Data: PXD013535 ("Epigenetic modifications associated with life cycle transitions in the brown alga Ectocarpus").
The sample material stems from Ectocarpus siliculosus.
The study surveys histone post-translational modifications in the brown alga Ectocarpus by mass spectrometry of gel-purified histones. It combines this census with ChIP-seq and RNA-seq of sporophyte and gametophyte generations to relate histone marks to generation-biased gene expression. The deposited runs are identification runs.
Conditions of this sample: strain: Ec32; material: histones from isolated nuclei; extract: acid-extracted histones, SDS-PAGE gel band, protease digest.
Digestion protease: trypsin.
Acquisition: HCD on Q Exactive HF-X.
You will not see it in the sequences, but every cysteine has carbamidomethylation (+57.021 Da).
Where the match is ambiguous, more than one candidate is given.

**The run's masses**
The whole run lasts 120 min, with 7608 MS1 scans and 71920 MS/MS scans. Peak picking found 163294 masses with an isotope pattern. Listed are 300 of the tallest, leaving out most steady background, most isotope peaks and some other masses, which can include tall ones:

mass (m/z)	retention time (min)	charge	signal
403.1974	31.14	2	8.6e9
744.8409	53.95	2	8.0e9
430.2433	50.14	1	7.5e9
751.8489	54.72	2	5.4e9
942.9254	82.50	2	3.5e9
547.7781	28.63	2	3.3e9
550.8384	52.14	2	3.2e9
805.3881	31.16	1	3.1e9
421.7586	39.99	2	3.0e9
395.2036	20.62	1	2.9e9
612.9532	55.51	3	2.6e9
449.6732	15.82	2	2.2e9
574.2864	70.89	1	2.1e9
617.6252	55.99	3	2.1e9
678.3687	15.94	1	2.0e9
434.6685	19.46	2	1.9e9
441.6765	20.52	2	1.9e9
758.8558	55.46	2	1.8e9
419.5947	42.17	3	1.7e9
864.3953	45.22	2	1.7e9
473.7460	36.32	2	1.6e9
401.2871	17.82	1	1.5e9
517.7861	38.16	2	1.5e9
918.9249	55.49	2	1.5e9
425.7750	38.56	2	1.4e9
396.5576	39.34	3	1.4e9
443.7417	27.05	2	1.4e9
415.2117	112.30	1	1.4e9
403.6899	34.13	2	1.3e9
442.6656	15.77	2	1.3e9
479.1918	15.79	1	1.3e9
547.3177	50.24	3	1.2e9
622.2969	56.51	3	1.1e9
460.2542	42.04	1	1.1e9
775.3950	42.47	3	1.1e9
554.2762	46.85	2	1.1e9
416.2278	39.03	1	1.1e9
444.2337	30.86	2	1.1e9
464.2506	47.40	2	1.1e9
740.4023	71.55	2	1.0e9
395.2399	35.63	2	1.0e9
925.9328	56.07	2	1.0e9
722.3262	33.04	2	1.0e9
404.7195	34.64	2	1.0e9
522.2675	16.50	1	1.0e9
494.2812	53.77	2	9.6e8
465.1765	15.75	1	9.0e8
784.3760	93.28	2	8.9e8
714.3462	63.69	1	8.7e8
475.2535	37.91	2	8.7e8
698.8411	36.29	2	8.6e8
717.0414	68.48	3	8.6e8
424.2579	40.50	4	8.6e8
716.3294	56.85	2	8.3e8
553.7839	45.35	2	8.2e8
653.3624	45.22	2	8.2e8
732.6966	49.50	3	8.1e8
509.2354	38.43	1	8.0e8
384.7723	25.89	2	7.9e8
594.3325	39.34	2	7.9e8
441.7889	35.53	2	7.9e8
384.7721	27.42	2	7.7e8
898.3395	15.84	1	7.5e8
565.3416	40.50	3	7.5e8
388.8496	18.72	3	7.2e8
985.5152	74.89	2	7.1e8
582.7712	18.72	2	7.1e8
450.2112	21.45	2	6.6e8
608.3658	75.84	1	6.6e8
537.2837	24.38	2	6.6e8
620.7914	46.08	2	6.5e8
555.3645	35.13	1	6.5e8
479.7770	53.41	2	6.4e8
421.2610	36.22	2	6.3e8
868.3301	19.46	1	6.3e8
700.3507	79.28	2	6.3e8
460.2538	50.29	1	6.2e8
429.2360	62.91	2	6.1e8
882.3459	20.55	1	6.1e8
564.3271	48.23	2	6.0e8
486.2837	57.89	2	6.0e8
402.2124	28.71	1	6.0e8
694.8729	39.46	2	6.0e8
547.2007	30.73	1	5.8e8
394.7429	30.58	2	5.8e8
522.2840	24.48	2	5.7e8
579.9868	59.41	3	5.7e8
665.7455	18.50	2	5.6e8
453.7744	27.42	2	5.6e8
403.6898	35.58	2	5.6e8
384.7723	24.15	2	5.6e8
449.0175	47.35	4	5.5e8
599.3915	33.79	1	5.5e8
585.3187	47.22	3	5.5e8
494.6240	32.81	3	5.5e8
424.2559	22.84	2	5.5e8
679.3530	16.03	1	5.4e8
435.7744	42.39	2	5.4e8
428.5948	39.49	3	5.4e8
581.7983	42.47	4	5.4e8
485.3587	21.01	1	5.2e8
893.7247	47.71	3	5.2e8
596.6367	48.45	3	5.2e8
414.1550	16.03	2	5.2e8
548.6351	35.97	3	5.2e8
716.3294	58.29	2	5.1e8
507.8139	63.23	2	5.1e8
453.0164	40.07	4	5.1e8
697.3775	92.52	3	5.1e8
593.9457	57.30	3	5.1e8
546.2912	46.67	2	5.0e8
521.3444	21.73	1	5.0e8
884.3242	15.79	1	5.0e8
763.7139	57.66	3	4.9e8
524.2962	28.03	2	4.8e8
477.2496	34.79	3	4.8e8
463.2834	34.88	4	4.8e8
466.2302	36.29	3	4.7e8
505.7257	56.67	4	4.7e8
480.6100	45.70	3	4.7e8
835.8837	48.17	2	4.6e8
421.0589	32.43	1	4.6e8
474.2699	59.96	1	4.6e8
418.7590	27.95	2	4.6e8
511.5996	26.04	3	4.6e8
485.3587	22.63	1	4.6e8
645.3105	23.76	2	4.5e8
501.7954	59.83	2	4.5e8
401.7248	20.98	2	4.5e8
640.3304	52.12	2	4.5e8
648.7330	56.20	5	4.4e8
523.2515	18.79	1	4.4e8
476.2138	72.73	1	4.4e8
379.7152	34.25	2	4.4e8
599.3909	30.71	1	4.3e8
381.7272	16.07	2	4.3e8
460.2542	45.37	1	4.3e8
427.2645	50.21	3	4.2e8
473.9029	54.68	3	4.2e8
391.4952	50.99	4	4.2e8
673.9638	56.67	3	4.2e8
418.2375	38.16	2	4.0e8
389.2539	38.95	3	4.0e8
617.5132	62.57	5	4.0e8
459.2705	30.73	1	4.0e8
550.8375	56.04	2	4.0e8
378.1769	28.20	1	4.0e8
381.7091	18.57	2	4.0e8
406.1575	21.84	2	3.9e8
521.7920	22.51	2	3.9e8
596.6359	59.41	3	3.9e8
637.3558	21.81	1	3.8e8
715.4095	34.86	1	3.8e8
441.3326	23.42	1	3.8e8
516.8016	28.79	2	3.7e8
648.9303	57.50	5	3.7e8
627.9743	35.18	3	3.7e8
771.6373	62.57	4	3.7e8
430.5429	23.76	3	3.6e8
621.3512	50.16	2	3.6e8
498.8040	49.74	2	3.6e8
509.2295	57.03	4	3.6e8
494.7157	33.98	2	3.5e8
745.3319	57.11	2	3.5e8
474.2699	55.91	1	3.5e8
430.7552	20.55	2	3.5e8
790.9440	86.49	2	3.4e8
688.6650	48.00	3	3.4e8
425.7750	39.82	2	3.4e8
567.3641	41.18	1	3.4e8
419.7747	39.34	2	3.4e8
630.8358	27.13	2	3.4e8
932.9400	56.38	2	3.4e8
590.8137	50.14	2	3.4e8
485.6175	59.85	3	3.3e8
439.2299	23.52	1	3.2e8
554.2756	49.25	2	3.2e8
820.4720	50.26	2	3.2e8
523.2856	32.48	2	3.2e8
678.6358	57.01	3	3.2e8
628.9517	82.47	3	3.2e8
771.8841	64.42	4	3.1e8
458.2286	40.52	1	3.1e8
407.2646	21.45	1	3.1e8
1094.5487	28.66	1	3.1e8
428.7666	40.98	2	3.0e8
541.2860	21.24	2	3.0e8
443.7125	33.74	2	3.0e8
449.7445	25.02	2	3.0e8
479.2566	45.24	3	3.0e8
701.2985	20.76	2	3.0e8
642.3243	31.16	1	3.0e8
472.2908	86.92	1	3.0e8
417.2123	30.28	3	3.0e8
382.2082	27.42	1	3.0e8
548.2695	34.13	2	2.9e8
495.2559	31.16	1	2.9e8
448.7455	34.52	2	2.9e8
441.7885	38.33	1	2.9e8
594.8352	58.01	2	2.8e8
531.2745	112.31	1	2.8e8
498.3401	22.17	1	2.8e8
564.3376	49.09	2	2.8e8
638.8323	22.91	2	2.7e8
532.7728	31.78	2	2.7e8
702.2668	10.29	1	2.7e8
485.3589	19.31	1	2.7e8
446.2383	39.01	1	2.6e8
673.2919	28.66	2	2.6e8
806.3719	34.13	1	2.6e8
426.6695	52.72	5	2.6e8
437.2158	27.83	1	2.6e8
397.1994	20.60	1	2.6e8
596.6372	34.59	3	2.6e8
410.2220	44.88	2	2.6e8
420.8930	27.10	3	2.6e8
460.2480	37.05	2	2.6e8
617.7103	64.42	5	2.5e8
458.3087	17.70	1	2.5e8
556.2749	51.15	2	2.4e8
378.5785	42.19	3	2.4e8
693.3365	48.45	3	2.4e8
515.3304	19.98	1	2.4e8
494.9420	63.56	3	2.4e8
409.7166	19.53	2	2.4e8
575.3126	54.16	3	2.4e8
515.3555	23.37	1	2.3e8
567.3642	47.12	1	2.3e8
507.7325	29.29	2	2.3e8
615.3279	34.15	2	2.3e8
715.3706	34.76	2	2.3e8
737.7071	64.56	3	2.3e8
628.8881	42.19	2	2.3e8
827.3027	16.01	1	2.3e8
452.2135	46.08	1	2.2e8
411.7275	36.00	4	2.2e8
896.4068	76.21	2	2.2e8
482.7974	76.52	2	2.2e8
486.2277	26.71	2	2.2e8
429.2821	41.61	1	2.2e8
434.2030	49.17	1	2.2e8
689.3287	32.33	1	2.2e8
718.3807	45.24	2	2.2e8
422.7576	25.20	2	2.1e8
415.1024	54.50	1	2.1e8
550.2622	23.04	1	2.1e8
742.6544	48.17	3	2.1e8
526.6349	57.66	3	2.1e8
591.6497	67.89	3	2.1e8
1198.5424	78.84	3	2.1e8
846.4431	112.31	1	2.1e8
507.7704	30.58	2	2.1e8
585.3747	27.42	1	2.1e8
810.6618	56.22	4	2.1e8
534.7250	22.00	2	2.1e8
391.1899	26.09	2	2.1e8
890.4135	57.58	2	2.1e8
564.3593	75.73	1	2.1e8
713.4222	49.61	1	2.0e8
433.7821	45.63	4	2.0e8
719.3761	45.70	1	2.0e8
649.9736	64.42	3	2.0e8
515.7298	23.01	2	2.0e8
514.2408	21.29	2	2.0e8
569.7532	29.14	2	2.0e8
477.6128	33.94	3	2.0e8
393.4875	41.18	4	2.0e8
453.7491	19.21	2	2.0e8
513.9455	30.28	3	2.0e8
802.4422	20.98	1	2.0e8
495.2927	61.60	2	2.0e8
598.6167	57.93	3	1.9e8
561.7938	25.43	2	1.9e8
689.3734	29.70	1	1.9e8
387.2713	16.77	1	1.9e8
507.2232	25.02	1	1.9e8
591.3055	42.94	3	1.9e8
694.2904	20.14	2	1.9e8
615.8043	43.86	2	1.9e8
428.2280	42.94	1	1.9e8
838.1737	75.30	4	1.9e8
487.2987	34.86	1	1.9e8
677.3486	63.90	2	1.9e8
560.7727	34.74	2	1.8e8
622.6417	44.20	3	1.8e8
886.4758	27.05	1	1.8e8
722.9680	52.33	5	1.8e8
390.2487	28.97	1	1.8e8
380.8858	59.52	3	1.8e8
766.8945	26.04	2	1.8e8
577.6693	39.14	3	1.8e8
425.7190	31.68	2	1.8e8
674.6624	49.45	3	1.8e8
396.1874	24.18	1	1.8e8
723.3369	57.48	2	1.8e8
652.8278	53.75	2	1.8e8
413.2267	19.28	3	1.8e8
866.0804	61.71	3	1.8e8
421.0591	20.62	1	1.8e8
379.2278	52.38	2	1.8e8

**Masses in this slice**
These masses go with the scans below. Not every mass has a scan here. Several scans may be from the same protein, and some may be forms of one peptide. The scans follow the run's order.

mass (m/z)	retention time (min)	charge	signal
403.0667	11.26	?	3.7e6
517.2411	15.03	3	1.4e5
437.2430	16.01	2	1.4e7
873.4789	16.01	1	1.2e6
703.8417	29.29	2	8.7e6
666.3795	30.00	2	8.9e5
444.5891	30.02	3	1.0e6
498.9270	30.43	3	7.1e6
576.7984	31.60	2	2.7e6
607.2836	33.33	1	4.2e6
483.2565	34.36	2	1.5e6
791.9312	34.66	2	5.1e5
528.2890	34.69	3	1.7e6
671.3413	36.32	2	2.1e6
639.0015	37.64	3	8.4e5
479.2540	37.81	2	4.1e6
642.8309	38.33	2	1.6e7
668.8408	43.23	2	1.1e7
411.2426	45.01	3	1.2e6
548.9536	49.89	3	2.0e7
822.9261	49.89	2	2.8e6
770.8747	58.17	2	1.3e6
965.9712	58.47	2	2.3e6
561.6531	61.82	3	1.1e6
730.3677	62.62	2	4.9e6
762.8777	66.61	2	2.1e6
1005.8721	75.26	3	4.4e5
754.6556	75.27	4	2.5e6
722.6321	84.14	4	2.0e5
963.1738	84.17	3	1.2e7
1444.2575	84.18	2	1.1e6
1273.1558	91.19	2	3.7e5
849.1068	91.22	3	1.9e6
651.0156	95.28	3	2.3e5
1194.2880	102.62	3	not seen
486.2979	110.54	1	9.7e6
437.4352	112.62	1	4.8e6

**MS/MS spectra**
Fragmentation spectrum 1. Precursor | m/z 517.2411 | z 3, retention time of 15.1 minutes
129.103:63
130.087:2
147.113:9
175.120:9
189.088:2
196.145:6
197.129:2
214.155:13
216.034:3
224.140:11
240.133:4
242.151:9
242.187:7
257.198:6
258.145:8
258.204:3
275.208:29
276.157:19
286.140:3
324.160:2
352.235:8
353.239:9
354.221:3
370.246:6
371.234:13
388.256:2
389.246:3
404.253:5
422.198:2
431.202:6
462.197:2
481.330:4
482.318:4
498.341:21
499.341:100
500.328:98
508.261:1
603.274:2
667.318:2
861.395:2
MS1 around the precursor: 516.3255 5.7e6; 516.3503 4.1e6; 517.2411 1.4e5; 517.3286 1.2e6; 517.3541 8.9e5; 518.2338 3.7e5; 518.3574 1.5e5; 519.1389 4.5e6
Annotation: 175.120 y1, 189.088 a2, 324.160 y6^2, 462.197 y4, 667.318 y12^2
Candidate: SEKEEKGDGKDGDR (0.90)
From: Small heat shock protein heat shock protein 20 (HSP20, D7FUU6)

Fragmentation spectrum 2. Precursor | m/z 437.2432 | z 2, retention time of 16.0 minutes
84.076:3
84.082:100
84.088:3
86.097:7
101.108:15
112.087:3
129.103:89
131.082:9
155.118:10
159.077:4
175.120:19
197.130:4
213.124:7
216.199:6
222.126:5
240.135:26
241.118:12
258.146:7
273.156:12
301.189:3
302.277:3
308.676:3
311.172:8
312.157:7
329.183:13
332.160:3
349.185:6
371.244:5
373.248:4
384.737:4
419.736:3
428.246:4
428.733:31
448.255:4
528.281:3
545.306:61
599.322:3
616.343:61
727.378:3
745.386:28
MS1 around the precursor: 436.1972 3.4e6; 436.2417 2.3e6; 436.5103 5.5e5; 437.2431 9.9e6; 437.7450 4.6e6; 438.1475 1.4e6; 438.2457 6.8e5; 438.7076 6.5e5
Annotation: 84.082 immonium K-NH3, 101.108 a1, 112.087 immonium R-NH3, 175.120 y1, 197.130 int(PV), 240.135 b2-H2O, 241.118 b2-NH3, 258.146 b2, 273.156 y5^2, 301.189 a3, 308.676 y6^2, 311.172 b3-H2O, 312.157 b3-NH3, 329.183 b3, 332.160 y3-NH3, 349.185 y3, 428.733 p-NH3^2, 448.255 y4, 528.281 y5-NH3, 545.306 y5, 599.322 y6-NH3, 616.343 y6, 727.378 y7-H2O, 745.386 y7
Candidate: KEAPVSSR (0.99)
From: Small heat shock protein heat shock protein 20 (HSP20, D7FUU6)

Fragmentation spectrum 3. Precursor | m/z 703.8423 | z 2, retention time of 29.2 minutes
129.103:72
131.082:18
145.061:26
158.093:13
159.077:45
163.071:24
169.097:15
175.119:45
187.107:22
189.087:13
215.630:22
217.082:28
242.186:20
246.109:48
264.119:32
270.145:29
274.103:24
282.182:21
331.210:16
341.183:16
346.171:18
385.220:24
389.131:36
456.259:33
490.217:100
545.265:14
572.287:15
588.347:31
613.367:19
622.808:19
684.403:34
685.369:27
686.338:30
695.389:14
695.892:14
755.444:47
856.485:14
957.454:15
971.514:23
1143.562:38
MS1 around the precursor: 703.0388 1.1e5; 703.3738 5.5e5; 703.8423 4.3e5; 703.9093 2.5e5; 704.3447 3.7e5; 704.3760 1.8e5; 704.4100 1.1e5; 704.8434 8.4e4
Annotation: 145.061 y2-H2O, 163.071 y2, 169.097 b2-H2O, 187.107 b2, 246.109 y3-H2O, 264.119 y3, 274.103 int(TDG), 282.182 b3-H2O, 389.131 int(TDGD), 572.287 b13^2, 613.367 b7, 622.808 b14^2, 684.403 b8, 755.444 b9, 856.485 b10, 971.514 b11, 1143.562 b13
Candidate: VSIKGGAAATDGDTGS (0.99)
From: Small heat shock protein heat shock protein 20 (HSP20, D7FUU6)

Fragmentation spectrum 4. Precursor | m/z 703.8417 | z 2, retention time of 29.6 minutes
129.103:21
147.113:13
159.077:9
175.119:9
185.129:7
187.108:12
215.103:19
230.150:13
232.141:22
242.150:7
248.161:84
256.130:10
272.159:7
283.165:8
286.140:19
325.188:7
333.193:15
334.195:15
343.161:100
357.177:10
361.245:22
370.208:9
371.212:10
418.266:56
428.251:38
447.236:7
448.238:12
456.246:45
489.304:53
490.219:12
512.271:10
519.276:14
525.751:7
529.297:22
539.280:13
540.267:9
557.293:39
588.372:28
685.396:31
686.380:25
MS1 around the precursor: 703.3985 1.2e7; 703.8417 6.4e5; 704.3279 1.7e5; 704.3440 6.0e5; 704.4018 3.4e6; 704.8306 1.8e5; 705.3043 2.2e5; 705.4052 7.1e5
Annotation: 187.108 b2, 334.195 b8-NH3^2
Candidate: VSIKGGAAATDGDTGS (0.60)
From: Small heat shock protein heat shock protein 20 (HSP20, D7FUU6), if the peptide is right

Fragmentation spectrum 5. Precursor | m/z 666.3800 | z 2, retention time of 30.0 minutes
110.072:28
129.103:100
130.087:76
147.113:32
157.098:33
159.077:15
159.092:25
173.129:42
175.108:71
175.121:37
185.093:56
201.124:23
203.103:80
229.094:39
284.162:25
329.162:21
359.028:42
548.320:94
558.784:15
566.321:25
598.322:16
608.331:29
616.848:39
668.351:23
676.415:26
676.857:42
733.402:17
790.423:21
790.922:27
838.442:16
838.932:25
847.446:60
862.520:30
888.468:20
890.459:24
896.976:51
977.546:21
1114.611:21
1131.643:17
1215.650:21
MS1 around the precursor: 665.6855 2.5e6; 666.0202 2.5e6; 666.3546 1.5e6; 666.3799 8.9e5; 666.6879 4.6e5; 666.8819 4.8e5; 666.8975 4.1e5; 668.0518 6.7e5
Annotation: 129.103 y1-H2O, 130.087 y1-NH3, 147.113 y1, 173.129 a2, 201.124 b2, 566.321 y11^2, 608.331 y12-NH3^2, 616.848 y12^2, 1114.611 y11-NH3, 1131.643 y11, 1215.650 y12-NH3
Candidate: VTGSGTKIEVNVK (0.90)
From: Uncharacterized protein (Esi_0000_0403, D8LBE6)
Probably co-isolated: TTVNNLHTHDSVKPYIR, 3+, precursor 665.69. Ions: 175.121 y1, 203.103 b2, 548.320 y4, 676.415 y5, 862.520 y7, 977.546 y8

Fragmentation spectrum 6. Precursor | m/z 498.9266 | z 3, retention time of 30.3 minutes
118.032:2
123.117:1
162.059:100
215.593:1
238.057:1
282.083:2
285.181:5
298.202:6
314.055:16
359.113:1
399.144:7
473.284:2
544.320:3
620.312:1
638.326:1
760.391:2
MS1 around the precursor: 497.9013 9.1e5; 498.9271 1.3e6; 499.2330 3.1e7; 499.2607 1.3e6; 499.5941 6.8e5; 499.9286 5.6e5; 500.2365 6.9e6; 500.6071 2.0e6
Annotation: none made
Candidate: unidentified

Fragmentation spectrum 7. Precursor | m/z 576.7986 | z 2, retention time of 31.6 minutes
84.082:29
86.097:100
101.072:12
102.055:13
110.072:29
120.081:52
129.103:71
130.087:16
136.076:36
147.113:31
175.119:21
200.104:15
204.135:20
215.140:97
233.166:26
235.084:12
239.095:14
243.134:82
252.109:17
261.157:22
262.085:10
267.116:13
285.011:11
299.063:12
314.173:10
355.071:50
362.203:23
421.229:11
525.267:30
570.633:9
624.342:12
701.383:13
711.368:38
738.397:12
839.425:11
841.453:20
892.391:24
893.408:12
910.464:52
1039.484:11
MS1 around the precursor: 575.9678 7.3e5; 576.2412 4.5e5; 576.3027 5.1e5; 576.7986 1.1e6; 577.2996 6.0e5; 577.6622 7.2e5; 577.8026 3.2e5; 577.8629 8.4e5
Annotation: 84.082 immonium K-NH3, 86.097 immonium L/I, 101.072 immonium Q, 102.055 immonium E, 129.103 y1-H2O, 130.087 y1-NH3, 136.076 immonium Y, 147.113 y1, 200.104 int(AQ), 215.140 a2, 243.134 b2, 261.157 y2, 314.173 b3, 362.203 y3, 525.267 y4, 624.342 y5, 711.368 y6, 839.425 y7, 910.464 y8
Candidate: LEAQSVYTNK (0.99)
From: Uncharacterized protein (Esi_0516_0005, D8LNZ3)

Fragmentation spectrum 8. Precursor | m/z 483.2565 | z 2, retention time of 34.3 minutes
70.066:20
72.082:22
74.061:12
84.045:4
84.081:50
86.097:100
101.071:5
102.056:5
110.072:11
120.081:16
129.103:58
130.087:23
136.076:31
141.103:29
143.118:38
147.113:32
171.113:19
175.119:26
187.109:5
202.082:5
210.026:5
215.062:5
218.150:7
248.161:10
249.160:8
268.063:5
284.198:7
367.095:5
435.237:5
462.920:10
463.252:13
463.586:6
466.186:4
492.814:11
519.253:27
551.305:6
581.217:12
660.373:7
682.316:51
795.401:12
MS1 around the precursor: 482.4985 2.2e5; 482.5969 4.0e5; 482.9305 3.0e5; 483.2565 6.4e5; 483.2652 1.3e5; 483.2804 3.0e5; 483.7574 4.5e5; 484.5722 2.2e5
Annotation: 84.045 immonium E-H2O, 86.097 immonium L/I, 101.071 immonium Q, 102.056 immonium E, 136.076 immonium Y, 143.118 a2, 171.113 b2, 175.119 y1, 284.198 b3, 519.253 y4, 682.316 y5, 795.401 y6
Candidate: GLIYSQER (0.95)
From: Mg-protoporphyrin IX chelatase (CHLD, D7G476)

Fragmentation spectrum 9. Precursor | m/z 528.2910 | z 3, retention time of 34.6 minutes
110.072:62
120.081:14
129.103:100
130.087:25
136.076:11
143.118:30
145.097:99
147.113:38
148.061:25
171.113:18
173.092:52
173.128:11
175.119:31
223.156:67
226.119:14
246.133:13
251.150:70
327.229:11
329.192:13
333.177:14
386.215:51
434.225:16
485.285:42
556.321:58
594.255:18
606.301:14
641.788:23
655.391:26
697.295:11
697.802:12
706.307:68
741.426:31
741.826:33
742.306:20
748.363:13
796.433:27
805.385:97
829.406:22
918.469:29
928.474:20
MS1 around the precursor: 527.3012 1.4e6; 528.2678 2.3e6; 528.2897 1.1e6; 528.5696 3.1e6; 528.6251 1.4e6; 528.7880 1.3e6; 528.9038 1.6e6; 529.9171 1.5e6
Annotation: 143.118 a2, 171.113 b2, 175.119 y1, 329.192 y3, 386.215 y4, 485.285 y5, 556.321 y6, 655.391 y7, 829.406 b8, 928.474 b9
Candidate: LGKTNEGEVVAVGPGR (0.99)
From: Uncharacterized protein (Esi_0000_0403, D8LBE6)

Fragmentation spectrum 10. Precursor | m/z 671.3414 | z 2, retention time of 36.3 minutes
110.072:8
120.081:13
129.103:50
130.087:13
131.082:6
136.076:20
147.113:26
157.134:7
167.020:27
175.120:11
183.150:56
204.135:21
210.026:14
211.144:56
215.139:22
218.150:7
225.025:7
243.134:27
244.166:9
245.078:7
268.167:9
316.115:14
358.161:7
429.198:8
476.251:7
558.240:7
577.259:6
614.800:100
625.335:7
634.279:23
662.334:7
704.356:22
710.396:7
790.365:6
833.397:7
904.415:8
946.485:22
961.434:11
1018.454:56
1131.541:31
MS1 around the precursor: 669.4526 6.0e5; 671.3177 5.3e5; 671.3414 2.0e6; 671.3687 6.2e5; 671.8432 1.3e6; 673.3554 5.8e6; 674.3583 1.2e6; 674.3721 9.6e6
Annotation: 129.103 y1-H2O, 130.087 y1-NH3, 147.113 y1, 183.150 a2, 204.135 y2, 211.144 b2, 268.167 int(PLG), 577.259 y7, 614.800 y16^2, 634.279 y8, 662.334 p-H2O^2, 790.365 y10, 904.415 y12, 961.434 y13, 1018.454 y14, 1131.541 y15
Candidate: IPLGGGGGVGGGSGDGK (0.99)
From: Small heat shock protein heat shock protein 20 (HSP20, D7FUU6)

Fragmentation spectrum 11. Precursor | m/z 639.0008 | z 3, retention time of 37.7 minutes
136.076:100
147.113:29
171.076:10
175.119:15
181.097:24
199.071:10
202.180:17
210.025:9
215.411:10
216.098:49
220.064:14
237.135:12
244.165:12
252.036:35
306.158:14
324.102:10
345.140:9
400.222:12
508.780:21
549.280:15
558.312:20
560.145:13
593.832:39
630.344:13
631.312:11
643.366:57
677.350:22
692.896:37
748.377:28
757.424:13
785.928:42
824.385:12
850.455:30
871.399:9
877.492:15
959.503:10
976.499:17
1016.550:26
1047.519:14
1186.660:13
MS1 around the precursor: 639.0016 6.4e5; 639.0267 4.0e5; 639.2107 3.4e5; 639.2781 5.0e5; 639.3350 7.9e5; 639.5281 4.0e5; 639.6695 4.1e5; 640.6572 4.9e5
Annotation: 147.113 y1, 199.071 b2-NH3, 216.098 b2, 345.140 b3, 508.780 y11^2, 558.312 y12^2, 593.832 y13^2, 643.366 y14^2, 692.896 y15^2, 757.424 y16^2, 785.928 y17^2, 850.455 y18^2, 1016.550 y11, 1186.660 y13
Candidate: TNEGEVVAVGPGRVTGSGTK (0.90)
From: Uncharacterized protein (Esi_0000_0403, D8LBE6)

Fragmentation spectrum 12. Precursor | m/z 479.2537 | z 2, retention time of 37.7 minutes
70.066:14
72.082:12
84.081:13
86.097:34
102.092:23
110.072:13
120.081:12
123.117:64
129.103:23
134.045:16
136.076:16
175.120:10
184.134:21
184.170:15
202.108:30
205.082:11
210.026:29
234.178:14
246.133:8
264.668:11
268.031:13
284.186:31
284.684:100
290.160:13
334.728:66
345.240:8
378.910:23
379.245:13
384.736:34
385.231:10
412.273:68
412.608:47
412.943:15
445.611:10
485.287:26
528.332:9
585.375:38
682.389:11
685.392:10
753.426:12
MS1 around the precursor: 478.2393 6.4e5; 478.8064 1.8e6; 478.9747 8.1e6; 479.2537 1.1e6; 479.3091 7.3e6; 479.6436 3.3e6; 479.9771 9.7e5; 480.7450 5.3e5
Annotation: 70.066 immonium P, 72.082 immonium V, 86.097 immonium L/I, 134.045 y1, 205.082 y2, 682.389 b6, 753.426 b7
Candidate: SVRLPEAAD (0.55)
From: Small heat shock protein heat shock protein 20 (HSP20, D7FUU6), if the peptide is right

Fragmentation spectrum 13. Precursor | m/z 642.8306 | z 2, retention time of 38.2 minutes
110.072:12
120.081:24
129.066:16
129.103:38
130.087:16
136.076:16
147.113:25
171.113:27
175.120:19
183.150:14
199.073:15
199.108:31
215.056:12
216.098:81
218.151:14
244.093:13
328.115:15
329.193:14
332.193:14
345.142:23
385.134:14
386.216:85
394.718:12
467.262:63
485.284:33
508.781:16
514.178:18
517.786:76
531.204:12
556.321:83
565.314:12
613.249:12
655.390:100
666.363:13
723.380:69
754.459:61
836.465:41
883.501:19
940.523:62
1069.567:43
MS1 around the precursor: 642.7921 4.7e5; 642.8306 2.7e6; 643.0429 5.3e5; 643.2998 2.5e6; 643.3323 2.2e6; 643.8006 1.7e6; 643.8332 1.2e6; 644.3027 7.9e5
Relative to scan 9, the neutral mass is about 298.20 Da lighter. Recurring here: scan 9's y1, y3, y4, y5, y6 and y7. Moved by the same mass: scan 9's b8 to 531.204 (b5 here).
Annotation: 171.113 int(VA), 175.120 y1, 199.073 b2-NH3, 216.098 b2, 244.093 int(NE), 328.115 b3-NH3, 329.193 y3, 345.142 b3, 385.134 b4-NH3, 386.216 y4, 485.284 y5, 514.178 b5-NH3, 531.204 b5, 556.321 y6, 613.249 b6-NH3, 655.390 y7, 754.459 y8, 883.501 y9, 940.523 y10, 1069.567 y11
Candidate: TNEGEVVAVGPGR (0.99)
From: Uncharacterized protein (Esi_0000_0403, D8LBE6)

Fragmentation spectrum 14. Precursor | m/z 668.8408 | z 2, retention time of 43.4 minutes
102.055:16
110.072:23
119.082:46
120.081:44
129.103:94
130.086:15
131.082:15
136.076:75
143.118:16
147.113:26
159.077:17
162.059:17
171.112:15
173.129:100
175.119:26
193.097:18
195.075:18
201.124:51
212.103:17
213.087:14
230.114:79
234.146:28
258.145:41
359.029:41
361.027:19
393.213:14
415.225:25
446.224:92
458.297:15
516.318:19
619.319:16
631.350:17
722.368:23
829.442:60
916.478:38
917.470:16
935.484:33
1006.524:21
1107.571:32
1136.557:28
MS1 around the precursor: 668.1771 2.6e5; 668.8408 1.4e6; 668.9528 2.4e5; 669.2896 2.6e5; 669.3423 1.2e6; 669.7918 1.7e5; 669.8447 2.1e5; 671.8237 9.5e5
Annotation: 129.103 y1-H2O, 130.086 y1-NH3, 136.076 immonium Y, 147.113 y1, 212.103 b2-H2O, 213.087 b2-NH3, 230.114 b2, 234.146 y2, 446.224 y4, 722.368 y6, 917.470 y9-H2O, 935.484 y9, 1006.524 y10, 1107.571 y11
Candidate: TQTAGGVYLPDSK (0.99)
From: Uncharacterized protein (Esi_0000_0403, D8LBE6)

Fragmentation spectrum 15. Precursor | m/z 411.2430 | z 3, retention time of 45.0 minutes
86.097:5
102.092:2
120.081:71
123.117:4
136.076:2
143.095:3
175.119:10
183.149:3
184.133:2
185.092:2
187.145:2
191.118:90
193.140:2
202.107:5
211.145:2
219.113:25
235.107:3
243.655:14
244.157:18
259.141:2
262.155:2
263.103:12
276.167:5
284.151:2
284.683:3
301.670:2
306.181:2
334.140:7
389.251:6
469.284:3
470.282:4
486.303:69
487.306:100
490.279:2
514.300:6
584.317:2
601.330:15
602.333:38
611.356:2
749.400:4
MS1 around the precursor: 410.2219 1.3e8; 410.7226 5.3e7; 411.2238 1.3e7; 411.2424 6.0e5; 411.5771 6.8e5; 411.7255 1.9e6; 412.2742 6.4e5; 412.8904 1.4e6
Annotation: 86.097 immonium L/I, 175.119 y1, 306.181 y5^2, 490.279 b5-H2O, 514.300 y4, 611.356 y5
Candidate: AIHSVLPPIER (0.45)
From: Mg-protoporphyrin IX chelatase (CHLD, D7G476), if the peptide is right

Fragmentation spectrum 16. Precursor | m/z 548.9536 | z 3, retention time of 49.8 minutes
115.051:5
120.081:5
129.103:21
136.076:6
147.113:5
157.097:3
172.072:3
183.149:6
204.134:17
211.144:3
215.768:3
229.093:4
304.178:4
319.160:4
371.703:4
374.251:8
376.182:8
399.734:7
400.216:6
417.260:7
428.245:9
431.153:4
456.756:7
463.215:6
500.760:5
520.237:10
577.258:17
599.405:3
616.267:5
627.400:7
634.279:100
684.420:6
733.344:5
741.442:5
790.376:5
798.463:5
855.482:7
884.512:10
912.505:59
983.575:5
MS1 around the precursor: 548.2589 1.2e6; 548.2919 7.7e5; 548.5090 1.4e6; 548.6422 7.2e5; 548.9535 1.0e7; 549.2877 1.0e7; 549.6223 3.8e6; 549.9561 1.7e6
Against scan 10, the neutral mass is about 303.17 Da heavier. The peaks in common include that scan's y1, y2, y7, y8 and y10.
Annotation: 115.051 int(GG), 120.081 immonium F, 129.103 y1-H2O, 147.113 y1, 157.097 int(GV), 172.072 int(GGG), 183.149 int(IP-CO), 204.134 y2, 211.144 int(IP), 229.093 int(GGGG), 304.178 b2, 319.160 y3, 376.182 y4, 399.734 b8^2, 417.260 b3, 428.245 b9^2, 456.756 b10^2, 463.215 y5, 520.237 y6, 577.258 y7, 599.405 a5, 616.267 y8-H2O, 627.400 b5, 634.279 y8, 684.420 b6, 733.344 y9, 741.442 b7, 790.376 y10, 798.463 b8, 855.482 b9, 884.512 a10, 912.505 b10
Candidate: FRIPLGGGGGVGGGSGDGK (0.99)
From: Small heat shock protein heat shock protein 20 (HSP20, D7FUU6)

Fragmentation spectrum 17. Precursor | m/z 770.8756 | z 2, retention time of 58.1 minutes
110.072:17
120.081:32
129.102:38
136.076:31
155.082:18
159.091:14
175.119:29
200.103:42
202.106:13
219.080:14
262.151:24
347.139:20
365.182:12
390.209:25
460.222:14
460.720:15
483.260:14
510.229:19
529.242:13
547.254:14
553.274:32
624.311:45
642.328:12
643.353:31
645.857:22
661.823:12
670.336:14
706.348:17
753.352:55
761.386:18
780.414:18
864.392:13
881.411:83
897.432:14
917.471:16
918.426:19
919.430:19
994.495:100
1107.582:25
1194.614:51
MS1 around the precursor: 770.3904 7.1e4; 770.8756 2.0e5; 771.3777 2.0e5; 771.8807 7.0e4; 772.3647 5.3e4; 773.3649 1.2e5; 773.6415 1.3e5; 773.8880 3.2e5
Annotation: 136.076 immonium Y, 175.119 y1, 200.103 b3, 219.080 int(AM(ox)), 262.151 y2, 347.139 b4, 390.209 y3, 483.260 b6-CH4SO, 529.242 b6-H2O, 547.254 b6, 553.274 y4, 624.311 y5, 642.328 b7-H2O, 753.352 y6, 864.392 y7-NH3, 881.411 y7, 994.495 y8, 1107.582 y9, 1194.614 y10
Candidate: GAAM(ox)SLLQEAYQSR (0.99)
From: Mg-protoporphyrin IX chelatase (CHLD, D7G476)

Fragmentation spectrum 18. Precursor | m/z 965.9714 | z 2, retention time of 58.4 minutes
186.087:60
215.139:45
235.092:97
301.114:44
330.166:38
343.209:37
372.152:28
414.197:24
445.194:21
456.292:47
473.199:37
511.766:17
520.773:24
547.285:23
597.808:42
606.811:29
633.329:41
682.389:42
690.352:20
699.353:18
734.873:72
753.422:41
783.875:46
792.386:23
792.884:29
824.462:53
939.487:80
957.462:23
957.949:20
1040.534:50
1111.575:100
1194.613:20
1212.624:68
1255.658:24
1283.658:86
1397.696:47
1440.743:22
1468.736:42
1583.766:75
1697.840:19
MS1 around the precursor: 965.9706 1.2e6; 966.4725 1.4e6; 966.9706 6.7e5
Annotation: 186.087 int(AN), 215.139 int(LT), 235.092 y2, 301.114 int(NAD), 330.166 y3-H2O, 343.209 b3, 372.152 int(ANAD), 414.197 int(NADL), 445.194 y4-H2O, 456.292 b4, 511.766 b10-H2O^2, 520.773 b10^2, 547.285 b11-H2O^2, 597.808 b12-H2O^2, 606.811 b12^2, 633.329 b13-H2O^2, 682.389 b6, 690.352 b14-H2O^2, 699.353 b14^2, 734.873 b15^2, 753.422 b7, 783.875 b16-NH3^2, 792.386 b16^2, 792.884 b16^2 13C, 824.462 b8, 939.487 b9, 957.462 p-NH3^2, 1040.534 b10, 1111.575 b11, 1194.613 b12-H2O, 1212.624 b12, 1255.658 a13, 1283.658 b13, 1397.696 b14, 1440.743 a15, 1468.736 b15, 1583.766 b16
Candidate: SVRLPEAADTATANADLTD (0.99)
From: Small heat shock protein heat shock protein 20 (HSP20, D7FUU6)

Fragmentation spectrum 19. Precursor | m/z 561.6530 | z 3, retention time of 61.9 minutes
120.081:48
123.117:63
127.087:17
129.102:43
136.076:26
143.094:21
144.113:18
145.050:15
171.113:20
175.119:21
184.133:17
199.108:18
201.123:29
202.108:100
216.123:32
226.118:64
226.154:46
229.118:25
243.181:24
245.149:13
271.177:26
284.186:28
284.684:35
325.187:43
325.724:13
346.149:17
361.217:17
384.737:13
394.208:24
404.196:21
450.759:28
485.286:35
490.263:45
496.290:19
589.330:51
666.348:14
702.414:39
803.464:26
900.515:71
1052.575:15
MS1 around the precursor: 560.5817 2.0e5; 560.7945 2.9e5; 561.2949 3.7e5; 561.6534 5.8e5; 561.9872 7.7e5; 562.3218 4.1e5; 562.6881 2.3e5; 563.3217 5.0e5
Annotation: none made
Candidate: no reliable match

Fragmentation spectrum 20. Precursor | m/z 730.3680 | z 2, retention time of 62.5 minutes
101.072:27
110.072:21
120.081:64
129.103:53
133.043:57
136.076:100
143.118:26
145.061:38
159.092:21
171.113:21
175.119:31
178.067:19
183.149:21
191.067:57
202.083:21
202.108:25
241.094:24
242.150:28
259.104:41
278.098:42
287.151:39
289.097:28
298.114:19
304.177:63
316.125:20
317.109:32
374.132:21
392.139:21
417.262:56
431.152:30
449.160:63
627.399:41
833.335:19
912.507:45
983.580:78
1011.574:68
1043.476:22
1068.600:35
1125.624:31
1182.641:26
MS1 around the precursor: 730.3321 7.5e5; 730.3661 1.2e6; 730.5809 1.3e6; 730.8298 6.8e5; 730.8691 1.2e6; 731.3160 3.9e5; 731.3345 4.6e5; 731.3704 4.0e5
Compared with scan 16, this peptide measures about 185.12 Da lighter. The peaks in common include that scan's b2, b3, b5 and b10. Moved by the same mass: that scan's y4 to 191.067 (y2 here), y5 to 278.098 (y3 here), y7 to 392.139 (y5 here), y8 to 449.160 (y6 here).
Annotation: 120.081 immonium F, 143.118 int(LG-CO), 145.061 int(GS), 171.113 int(LG), 191.067 y2, 202.083 int(GGS), 259.104 int(GGGS), 278.098 y3, 287.151 b2-NH3, 304.177 b2, 317.109 y4-H2O, 374.132 y5-H2O, 392.139 y5, 417.262 b3, 431.152 y6-H2O, 449.160 y6, 627.399 b5, 833.335 y12, 912.507 b10, 983.580 a11, 1011.574 b11, 1043.476 y14, 1068.600 b12, 1125.624 b13, 1182.641 b14
Candidate: FRIPLGGGGGVGGGSGD (0.99)
From: Small heat shock protein heat shock protein 20 (HSP20, D7FUU6)

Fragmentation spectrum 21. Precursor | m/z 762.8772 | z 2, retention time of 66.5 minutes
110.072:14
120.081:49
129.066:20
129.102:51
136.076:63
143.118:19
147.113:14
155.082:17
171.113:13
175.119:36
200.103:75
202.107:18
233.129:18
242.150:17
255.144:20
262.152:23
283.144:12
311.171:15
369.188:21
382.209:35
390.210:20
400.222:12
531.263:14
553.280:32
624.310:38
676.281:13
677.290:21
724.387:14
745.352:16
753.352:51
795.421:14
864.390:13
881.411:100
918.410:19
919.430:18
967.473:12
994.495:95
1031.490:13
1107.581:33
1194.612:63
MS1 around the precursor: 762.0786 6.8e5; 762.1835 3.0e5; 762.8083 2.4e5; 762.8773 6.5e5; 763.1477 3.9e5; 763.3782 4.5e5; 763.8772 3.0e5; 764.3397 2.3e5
Compared with scan 17, this peptide measures about 16.00 Da lighter. Recurring here: that scan's y2, y3, y5, y6, y7, y8, y9 and y10. Shifted by that mass: that scan's b6 to 531.263.
Annotation: 129.066 b2, 136.076 immonium Y, 175.119 y1, 200.103 b3, 242.150 int(LQ), 262.152 y2, 390.210 y3, 531.263 b6, 624.310 y5, 753.352 y6, 864.390 y7-NH3, 881.411 y7, 994.495 y8, 1107.581 y9, 1194.612 y10
Candidate: GAAMSLLQEAYQSR (0.99)
From: Mg-protoporphyrin IX chelatase (CHLD, D7G476)

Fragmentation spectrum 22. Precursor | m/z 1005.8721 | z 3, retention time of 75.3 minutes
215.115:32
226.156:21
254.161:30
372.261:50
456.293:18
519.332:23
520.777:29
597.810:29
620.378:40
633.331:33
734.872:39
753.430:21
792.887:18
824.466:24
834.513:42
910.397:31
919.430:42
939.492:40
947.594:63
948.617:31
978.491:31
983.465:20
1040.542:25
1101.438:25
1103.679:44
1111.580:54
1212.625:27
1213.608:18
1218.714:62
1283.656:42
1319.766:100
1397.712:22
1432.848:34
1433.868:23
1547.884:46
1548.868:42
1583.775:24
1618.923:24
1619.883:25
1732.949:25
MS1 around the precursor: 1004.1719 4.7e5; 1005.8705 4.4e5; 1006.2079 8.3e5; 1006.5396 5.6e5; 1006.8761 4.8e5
Compared with scan 18, this peptide measures about 1084.67 Da heavier. Recurring here: scan 18's b10, b10^2, b11, b12, b13, b14, b15^2 and b16. Moved by the same mass: that scan's y2 to 1319.766 (y12 here).
Annotation: 226.156 int(PK), 372.261 y3, 456.293 b4, 519.332 y4, 520.777 b10^2, 597.810 b12-H2O^2, 620.378 y5, 633.331 b13-H2O^2, 734.872 b15^2, 753.430 b7, 824.466 b8, 834.513 y7, 939.492 b9, 947.594 y8, 1040.542 b10, 1103.679 y10, 1111.580 b11, 1212.625 b12, 1218.714 y11, 1283.656 b13, 1319.766 y12, 1397.712 b14, 1432.848 y13, 1547.884 y14, 1583.775 b16, 1618.923 y15, 1732.949 y16
Candidate: SVRLPEAADTATANADLTDGVLTITFPKK (0.99)
From: Small heat shock protein heat shock protein 20 (HSP20, D7FUU6)

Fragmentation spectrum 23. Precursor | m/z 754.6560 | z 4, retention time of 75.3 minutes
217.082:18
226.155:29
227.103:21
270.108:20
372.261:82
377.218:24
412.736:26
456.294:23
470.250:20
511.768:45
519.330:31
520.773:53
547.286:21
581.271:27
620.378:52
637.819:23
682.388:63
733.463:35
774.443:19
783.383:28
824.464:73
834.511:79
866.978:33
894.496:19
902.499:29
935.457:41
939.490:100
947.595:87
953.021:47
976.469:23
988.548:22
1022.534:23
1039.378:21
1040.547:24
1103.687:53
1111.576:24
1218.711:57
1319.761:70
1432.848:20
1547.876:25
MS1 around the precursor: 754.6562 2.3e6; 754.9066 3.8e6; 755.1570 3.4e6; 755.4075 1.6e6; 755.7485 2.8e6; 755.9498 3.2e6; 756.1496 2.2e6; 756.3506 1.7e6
Same neutral mass as scan 22, at another charge and at about the same time. Recurring here: scan 22's y5, y7, y8, y10, y11, y12, y13 and y14.
Annotation: 217.082 int(DT), 226.155 int(PK), 227.103 int(PE), 372.261 y3, 377.218 b7^2, 412.736 b8^2, 456.294 b4, 470.250 b9^2, 511.768 b10-H2O^2, 519.330 y4, 520.773 b10^2, 547.286 b11-H2O^2, 620.378 y5, 682.388 b6, 733.463 y6, 774.443 y14^2, 783.383 b16-H2O^2, 824.464 b8, 834.511 y7, 866.978 y16^2, 902.499 y17^2, 939.490 b9, 947.595 y8, 953.021 y18^2, 976.469 b20-H2O^2, 988.548 y19^2, 1022.534 b10-H2O, 1040.547 b10, 1103.687 y10, 1111.576 b11, 1218.711 y11, 1319.761 y12, 1432.848 y13, 1547.876 y14
Candidate: SVRLPEAADTATANADLTDGVLTITFPKK (0.99)
From: Small heat shock protein heat shock protein 20 (HSP20, D7FUU6)

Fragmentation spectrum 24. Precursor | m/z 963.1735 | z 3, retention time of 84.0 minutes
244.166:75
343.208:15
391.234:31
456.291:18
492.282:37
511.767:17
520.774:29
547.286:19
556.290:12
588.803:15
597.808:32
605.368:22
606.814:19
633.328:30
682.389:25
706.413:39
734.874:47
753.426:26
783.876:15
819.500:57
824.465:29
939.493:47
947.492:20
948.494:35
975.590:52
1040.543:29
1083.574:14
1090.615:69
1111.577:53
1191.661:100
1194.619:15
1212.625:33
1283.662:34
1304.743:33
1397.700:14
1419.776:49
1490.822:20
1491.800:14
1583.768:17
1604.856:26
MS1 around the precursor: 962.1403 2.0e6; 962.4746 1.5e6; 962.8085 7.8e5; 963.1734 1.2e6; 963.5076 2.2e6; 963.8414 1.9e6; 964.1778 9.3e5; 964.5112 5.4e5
Relative to scan 22, the neutral mass is about 128.10 Da lighter. Recurring here: that scan's b10, b10^2, b11, b12, b13, b14, b15^2 and b16. Moved by the same mass: scan 22's y3 to 244.166 (y2 here), y4 to 391.234 (y3 here), y5 to 492.282 (y4 here), y7 to 706.413 (y6 here), y8 to 819.500 (y7 here).
Annotation: 244.166 y2, 343.208 b3, 391.234 y3, 456.291 b4, 492.282 y4, 511.767 b10-H2O^2, 520.774 b10^2, 547.286 b11-H2O^2, 556.290 b11^2, 597.808 b12-H2O^2, 605.368 y5, 606.814 b12^2, 633.328 b13-H2O^2, 682.389 b6, 706.413 y6, 734.874 b15^2, 753.426 b7, 783.876 b16-NH3^2, 819.500 y7, 824.465 b8, 939.493 b9, 975.590 y9, 1040.543 b10, 1083.574 a11, 1090.615 y10, 1111.577 b11, 1191.661 y11, 1194.619 b12-H2O, 1212.625 b12, 1283.662 b13, 1304.743 y12, 1397.700 b14, 1419.776 y13, 1490.822 y14, 1583.768 b16, 1604.856 y15
Candidate: SVRLPEAADTATANADLTDGVLTITFPK (0.99)
From: Small heat shock protein heat shock protein 20 (HSP20, D7FUU6)

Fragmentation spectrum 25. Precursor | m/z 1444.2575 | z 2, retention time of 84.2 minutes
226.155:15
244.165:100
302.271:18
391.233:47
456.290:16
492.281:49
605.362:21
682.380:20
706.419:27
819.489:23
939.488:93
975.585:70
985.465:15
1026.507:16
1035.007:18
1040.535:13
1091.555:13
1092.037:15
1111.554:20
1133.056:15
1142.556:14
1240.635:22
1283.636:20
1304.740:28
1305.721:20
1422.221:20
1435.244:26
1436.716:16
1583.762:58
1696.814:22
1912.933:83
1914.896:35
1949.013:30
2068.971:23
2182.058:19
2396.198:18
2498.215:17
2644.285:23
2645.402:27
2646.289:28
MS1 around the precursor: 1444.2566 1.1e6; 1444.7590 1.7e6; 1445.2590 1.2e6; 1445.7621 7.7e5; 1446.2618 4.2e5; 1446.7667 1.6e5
Same neutral mass as scan 24, in a different charge state and at about the same time. Recurring here: scan 24's y2, y3, y4, y5, y6, y7, y9 and y12.
Annotation: 226.155 y2-H2O, 244.165 y2, 391.233 y3, 456.290 b4, 492.281 y4, 605.362 y5, 682.380 b6, 706.419 y6, 819.489 y7, 939.488 b9, 975.585 y9, 985.465 b20^2, 1026.507 b21-NH3^2, 1035.007 b21^2, 1040.535 b10, 1091.555 b22^2, 1111.554 b11, 1133.056 b23-H2O^2, 1240.635 b25-NH3^2, 1283.636 b13, 1304.740 y12, 1435.244 p-H2O^2, 1583.762 b16, 1912.933 b19, 1949.013 y19, 2182.058 b22, 2396.198 b24
Candidate: SVRLPEAADTATANADLTDGVLTITFPK (0.99)
From: Small heat shock protein heat shock protein 20 (HSP20, D7FUU6)

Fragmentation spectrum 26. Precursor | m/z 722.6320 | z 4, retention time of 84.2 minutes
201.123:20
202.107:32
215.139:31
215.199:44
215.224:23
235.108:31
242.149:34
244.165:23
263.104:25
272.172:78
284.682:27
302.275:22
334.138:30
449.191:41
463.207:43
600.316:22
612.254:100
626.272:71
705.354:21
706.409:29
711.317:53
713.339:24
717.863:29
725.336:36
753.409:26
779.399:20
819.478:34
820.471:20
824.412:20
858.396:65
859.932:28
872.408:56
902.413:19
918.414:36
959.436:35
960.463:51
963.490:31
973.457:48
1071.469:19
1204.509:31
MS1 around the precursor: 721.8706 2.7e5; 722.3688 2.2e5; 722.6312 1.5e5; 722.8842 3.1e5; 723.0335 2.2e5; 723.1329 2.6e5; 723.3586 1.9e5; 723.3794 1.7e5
Annotation: 244.165 y2, 706.409 y6
Candidate: SVRLPEAADTATANADLTDGVLTITFPK (0.60)
From: Small heat shock protein heat shock protein 20 (HSP20, D7FUU6), if the peptide is right

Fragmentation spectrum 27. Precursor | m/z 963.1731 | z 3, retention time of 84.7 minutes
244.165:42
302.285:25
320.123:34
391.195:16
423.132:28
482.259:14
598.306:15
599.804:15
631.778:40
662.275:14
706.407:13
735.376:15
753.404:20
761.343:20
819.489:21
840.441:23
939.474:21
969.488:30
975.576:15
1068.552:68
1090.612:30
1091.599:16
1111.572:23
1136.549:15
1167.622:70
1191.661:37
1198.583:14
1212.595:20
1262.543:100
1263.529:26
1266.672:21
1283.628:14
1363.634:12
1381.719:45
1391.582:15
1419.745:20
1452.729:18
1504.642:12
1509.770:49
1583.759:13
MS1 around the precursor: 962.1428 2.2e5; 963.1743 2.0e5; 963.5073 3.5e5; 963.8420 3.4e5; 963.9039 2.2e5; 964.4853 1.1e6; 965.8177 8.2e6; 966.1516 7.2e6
The same precursor as scan 24. Shared peaks include scan 24's b16, y2, y6, y7, y9, y10, y11 and y13.
Annotation: 244.165 y2, 598.306 b12-NH3^2, 706.407 y6, 819.489 y7, 939.474 b9, 975.576 y9, 1090.612 y10, 1111.572 b11, 1191.661 y11, 1212.595 b12, 1283.628 b13, 1419.745 y13, 1583.759 b16
Candidate: SVRLPEAADTATANADLTDGVLTITFPK (0.90)
From: Small heat shock protein heat shock protein 20 (HSP20, D7FUU6)

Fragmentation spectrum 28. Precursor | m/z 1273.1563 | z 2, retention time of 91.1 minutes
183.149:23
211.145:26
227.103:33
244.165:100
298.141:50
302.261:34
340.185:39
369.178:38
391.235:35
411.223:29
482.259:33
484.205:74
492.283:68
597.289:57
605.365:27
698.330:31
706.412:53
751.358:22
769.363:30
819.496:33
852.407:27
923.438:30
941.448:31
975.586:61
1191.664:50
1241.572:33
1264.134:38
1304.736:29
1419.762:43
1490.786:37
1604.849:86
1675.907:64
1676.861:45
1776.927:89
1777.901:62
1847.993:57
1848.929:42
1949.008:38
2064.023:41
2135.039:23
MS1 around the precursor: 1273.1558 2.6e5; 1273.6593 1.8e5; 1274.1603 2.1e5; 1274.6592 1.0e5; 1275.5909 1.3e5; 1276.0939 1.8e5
Compared with scan 27, the neutral mass is about 342.20 Da lighter. Recurring here: that scan's y2, y6, y7, y9, y11 and y13. Moved by the same mass: scan 27's b9 to 597.289 (b6 here), b11 to 769.363 (b8 here), b13 to 941.448 (b10 here), b16 to 1241.572 (b13 here).
Annotation: 183.149 a2, 211.145 b2, 227.103 int(PE), 244.165 y2, 298.141 int(PEA), 340.185 b3, 369.178 int(PEAA), 391.235 y3, 411.223 b4, 482.259 b5, 484.205 int(PEAAD), 492.283 y4, 597.289 b6, 605.365 y5, 698.330 b7, 706.412 y6, 751.358 b8-H2O, 769.363 b8, 819.496 y7, 852.407 b9-H2O, 923.438 b10-H2O, 941.448 b10, 975.586 y9, 1191.664 y11, 1241.572 b13, 1264.134 p-H2O^2, 1304.736 y12, 1419.762 y13, 1490.786 y14, 1604.849 y15, 1675.907 y16, 1776.927 y17, 1847.993 y18, 1949.008 y19, 2064.023 y20
Candidate: LPEAADTATANADLTDGVLTITFPK (0.99)
From: Small heat shock protein heat shock protein 20 (HSP20, D7FUU6)

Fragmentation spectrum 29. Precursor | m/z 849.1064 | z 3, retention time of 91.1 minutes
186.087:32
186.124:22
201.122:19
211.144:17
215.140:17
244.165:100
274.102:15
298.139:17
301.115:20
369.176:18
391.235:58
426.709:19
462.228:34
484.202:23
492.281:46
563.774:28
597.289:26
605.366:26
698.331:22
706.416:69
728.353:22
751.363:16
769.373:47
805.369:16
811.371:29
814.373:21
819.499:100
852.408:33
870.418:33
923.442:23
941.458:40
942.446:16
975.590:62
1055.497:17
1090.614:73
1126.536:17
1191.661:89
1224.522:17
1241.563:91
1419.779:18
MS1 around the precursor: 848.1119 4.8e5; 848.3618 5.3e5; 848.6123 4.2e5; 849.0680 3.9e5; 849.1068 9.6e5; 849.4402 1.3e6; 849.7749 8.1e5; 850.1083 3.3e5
Same neutral mass as scan 28, in a different charge state and at about the same time. Recurring here: scan 28's y3, y4, y5, y6, y7, y9, y11 and y13.
Annotation: 186.087 int(AN), 211.144 b2, 215.140 int(LT), 244.165 y2, 274.102 int(TDG), 298.139 int(PEA), 301.115 int(NAD), 369.176 int(PEAA), 391.235 y3, 484.202 int(PEAAD), 492.281 y4, 597.289 b6, 605.366 y5, 698.331 b7, 706.416 y6, 751.363 b8-H2O, 769.373 b8, 819.499 y7, 852.408 b9-H2O, 870.418 b9, 923.442 b10-H2O, 941.458 b10, 975.590 y9, 1055.497 b11, 1090.614 y10, 1126.536 b12, 1191.661 y11, 1241.563 b13, 1419.779 y13
Candidate: LPEAADTATANADLTDGVLTITFPK (0.80); alternatively PLEAADTATANADLTDGVLTITFPK (0.20)
From: Small heat shock protein heat shock protein 20 (HSP20, D7FUU6), if the peptide is right

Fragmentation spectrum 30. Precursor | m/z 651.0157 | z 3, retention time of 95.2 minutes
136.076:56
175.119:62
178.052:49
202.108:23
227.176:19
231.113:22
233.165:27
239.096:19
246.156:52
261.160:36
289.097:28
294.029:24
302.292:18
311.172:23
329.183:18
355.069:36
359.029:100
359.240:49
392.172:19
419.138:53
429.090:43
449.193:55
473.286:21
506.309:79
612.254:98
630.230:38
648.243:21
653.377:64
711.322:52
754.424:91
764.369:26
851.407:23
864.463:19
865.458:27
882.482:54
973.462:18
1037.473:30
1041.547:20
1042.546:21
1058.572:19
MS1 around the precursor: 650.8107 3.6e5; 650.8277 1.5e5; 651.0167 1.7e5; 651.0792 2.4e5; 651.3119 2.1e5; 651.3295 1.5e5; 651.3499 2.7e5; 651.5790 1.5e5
Annotation: 175.119 y1, 311.172 b4-H2O, 329.183 b4, 473.286 y4, 764.369 y7, 851.407 y8, 1037.473 y10
Candidate: AGSLIIFIVDASGSM(ox)ALNR (0.90)
From: Mg-protoporphyrin IX chelatase (CHLD, D7G476)

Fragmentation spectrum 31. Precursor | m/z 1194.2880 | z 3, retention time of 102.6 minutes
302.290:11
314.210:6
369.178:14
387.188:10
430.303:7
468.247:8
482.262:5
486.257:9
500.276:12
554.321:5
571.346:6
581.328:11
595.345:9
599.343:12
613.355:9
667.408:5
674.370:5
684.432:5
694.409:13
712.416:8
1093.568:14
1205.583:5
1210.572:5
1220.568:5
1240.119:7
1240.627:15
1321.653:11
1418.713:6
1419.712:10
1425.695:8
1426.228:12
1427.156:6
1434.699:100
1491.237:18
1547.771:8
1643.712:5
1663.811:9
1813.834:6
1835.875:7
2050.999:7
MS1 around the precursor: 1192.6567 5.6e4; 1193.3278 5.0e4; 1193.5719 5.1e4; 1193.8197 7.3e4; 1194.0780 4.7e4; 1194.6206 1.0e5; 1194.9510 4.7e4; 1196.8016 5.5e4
Annotation: 369.178 b4-H2O, 387.188 b4, 430.303 y4, 468.247 b5-H2O, 486.257 b5, 581.328 b6-H2O, 599.343 b6, 674.370 y6, 694.409 b7-H2O, 712.416 b7, 1240.119 y23^2, 1240.627 y23^2 13C, 1321.653 y24^2, 1425.695 y26-H2O^2, 1434.699 y26^2, 1491.237 y27^2, 1547.771 y28^2, 1663.811 y14, 1835.875 y16
Candidate: VGETVLLPEYGGTTLTLGDEELSLFRDEDILGK selected as M+1 (0.90)
From: Uncharacterized protein (Esi_0000_0403, D8LBE6)

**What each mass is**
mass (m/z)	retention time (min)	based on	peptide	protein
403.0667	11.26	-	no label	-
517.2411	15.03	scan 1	SEKEEKGDGKDGDR	HSP20
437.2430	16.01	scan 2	KEAPVSSR	HSP20
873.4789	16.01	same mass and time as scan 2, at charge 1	KEAPVSSR	HSP20
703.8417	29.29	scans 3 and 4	VSIKGGAAATDGDTGS	HSP20
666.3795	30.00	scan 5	VTGSGTKIEVNVK	Uncharacterized protein (D8LBE6)
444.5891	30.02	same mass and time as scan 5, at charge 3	VTGSGTKIEVNVK	Uncharacterized protein (D8LBE6)
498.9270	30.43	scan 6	no label	-
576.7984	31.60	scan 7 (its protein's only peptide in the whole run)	LEAQSVYTNK	Uncharacterized protein (D8LNZ3) (rests on one peptide)
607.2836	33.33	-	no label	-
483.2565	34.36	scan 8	GLIYSQER	CHLD
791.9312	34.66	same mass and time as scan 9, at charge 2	LGKTNEGEVVAVGPGR	Uncharacterized protein (D8LBE6)
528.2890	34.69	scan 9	LGKTNEGEVVAVGPGR	Uncharacterized protein (D8LBE6)
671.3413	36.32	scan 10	IPLGGGGGVGGGSGDGK	HSP20
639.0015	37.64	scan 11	TNEGEVVAVGPGRVTGSGTK	Uncharacterized protein (D8LBE6)
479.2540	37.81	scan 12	SVRLPEAAD (uncertain)	HSP20, if the peptide is right
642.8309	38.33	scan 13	TNEGEVVAVGPGR	Uncharacterized protein (D8LBE6)
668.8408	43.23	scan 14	TQTAGGVYLPDSK	Uncharacterized protein (D8LBE6)
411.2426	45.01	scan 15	AIHSVLPPIER (only a guess)	CHLD, if the peptide is right
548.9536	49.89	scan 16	FRIPLGGGGGVGGGSGDGK	HSP20
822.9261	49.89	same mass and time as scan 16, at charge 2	FRIPLGGGGGVGGGSGDGK	HSP20
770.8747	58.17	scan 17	GAAM(ox)SLLQEAYQSR	CHLD
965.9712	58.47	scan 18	SVRLPEAADTATANADLTD	HSP20
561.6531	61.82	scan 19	no label	-
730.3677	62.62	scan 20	FRIPLGGGGGVGGGSGD	HSP20
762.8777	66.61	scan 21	GAAMSLLQEAYQSR	CHLD
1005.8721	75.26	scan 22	SVRLPEAADTATANADLTDGVLTITFPKK	HSP20
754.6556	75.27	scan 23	SVRLPEAADTATANADLTDGVLTITFPKK	HSP20
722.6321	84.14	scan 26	SVRLPEAADTATANADLTDGVLTITFPK (uncertain)	HSP20, if the peptide is right
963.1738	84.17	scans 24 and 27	SVRLPEAADTATANADLTDGVLTITFPK	HSP20
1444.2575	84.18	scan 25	SVRLPEAADTATANADLTDGVLTITFPK	HSP20
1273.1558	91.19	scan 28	LPEAADTATANADLTDGVLTITFPK	HSP20
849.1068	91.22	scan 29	LPEAADTATANADLTDGVLTITFPK (uncertain)	HSP20, if the peptide is right
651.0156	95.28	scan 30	AGSLIIFIVDASGSM(ox)ALNR	CHLD
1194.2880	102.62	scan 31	VGETVLLPEYGGTTLTLGDEELSLFRDEDILGK selected as M+1	Uncharacterized protein (D8LBE6)
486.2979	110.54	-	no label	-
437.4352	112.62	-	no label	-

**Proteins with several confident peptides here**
- Scans 1, 2, 3, 10, 16, 18, 20, 22, 23, 24, 25, 27 and 28: 10 peptides of Small heat shock protein heat shock protein 20 (HSP20, D7FUU6). These scans cover residues 109-122 and 137-207 of its 207 residues. Scans 4, 12, 26 and 29 may belong here too.
- Scans 5, 9, 11, 13, 14 and 31: 6 peptides of Uncharacterized protein (Esi_0000_0403, D8LBE6). These scans cover residues 24-98 of its 101 residues.
- Scans 8, 17, 21 and 30: 3 peptides of Mg-protoporphyrin IX chelatase (CHLD, D7G476). These scans cover residues 428-435, 497-515 and 521-534 of its 698 residues. Scan 15 may belong here too.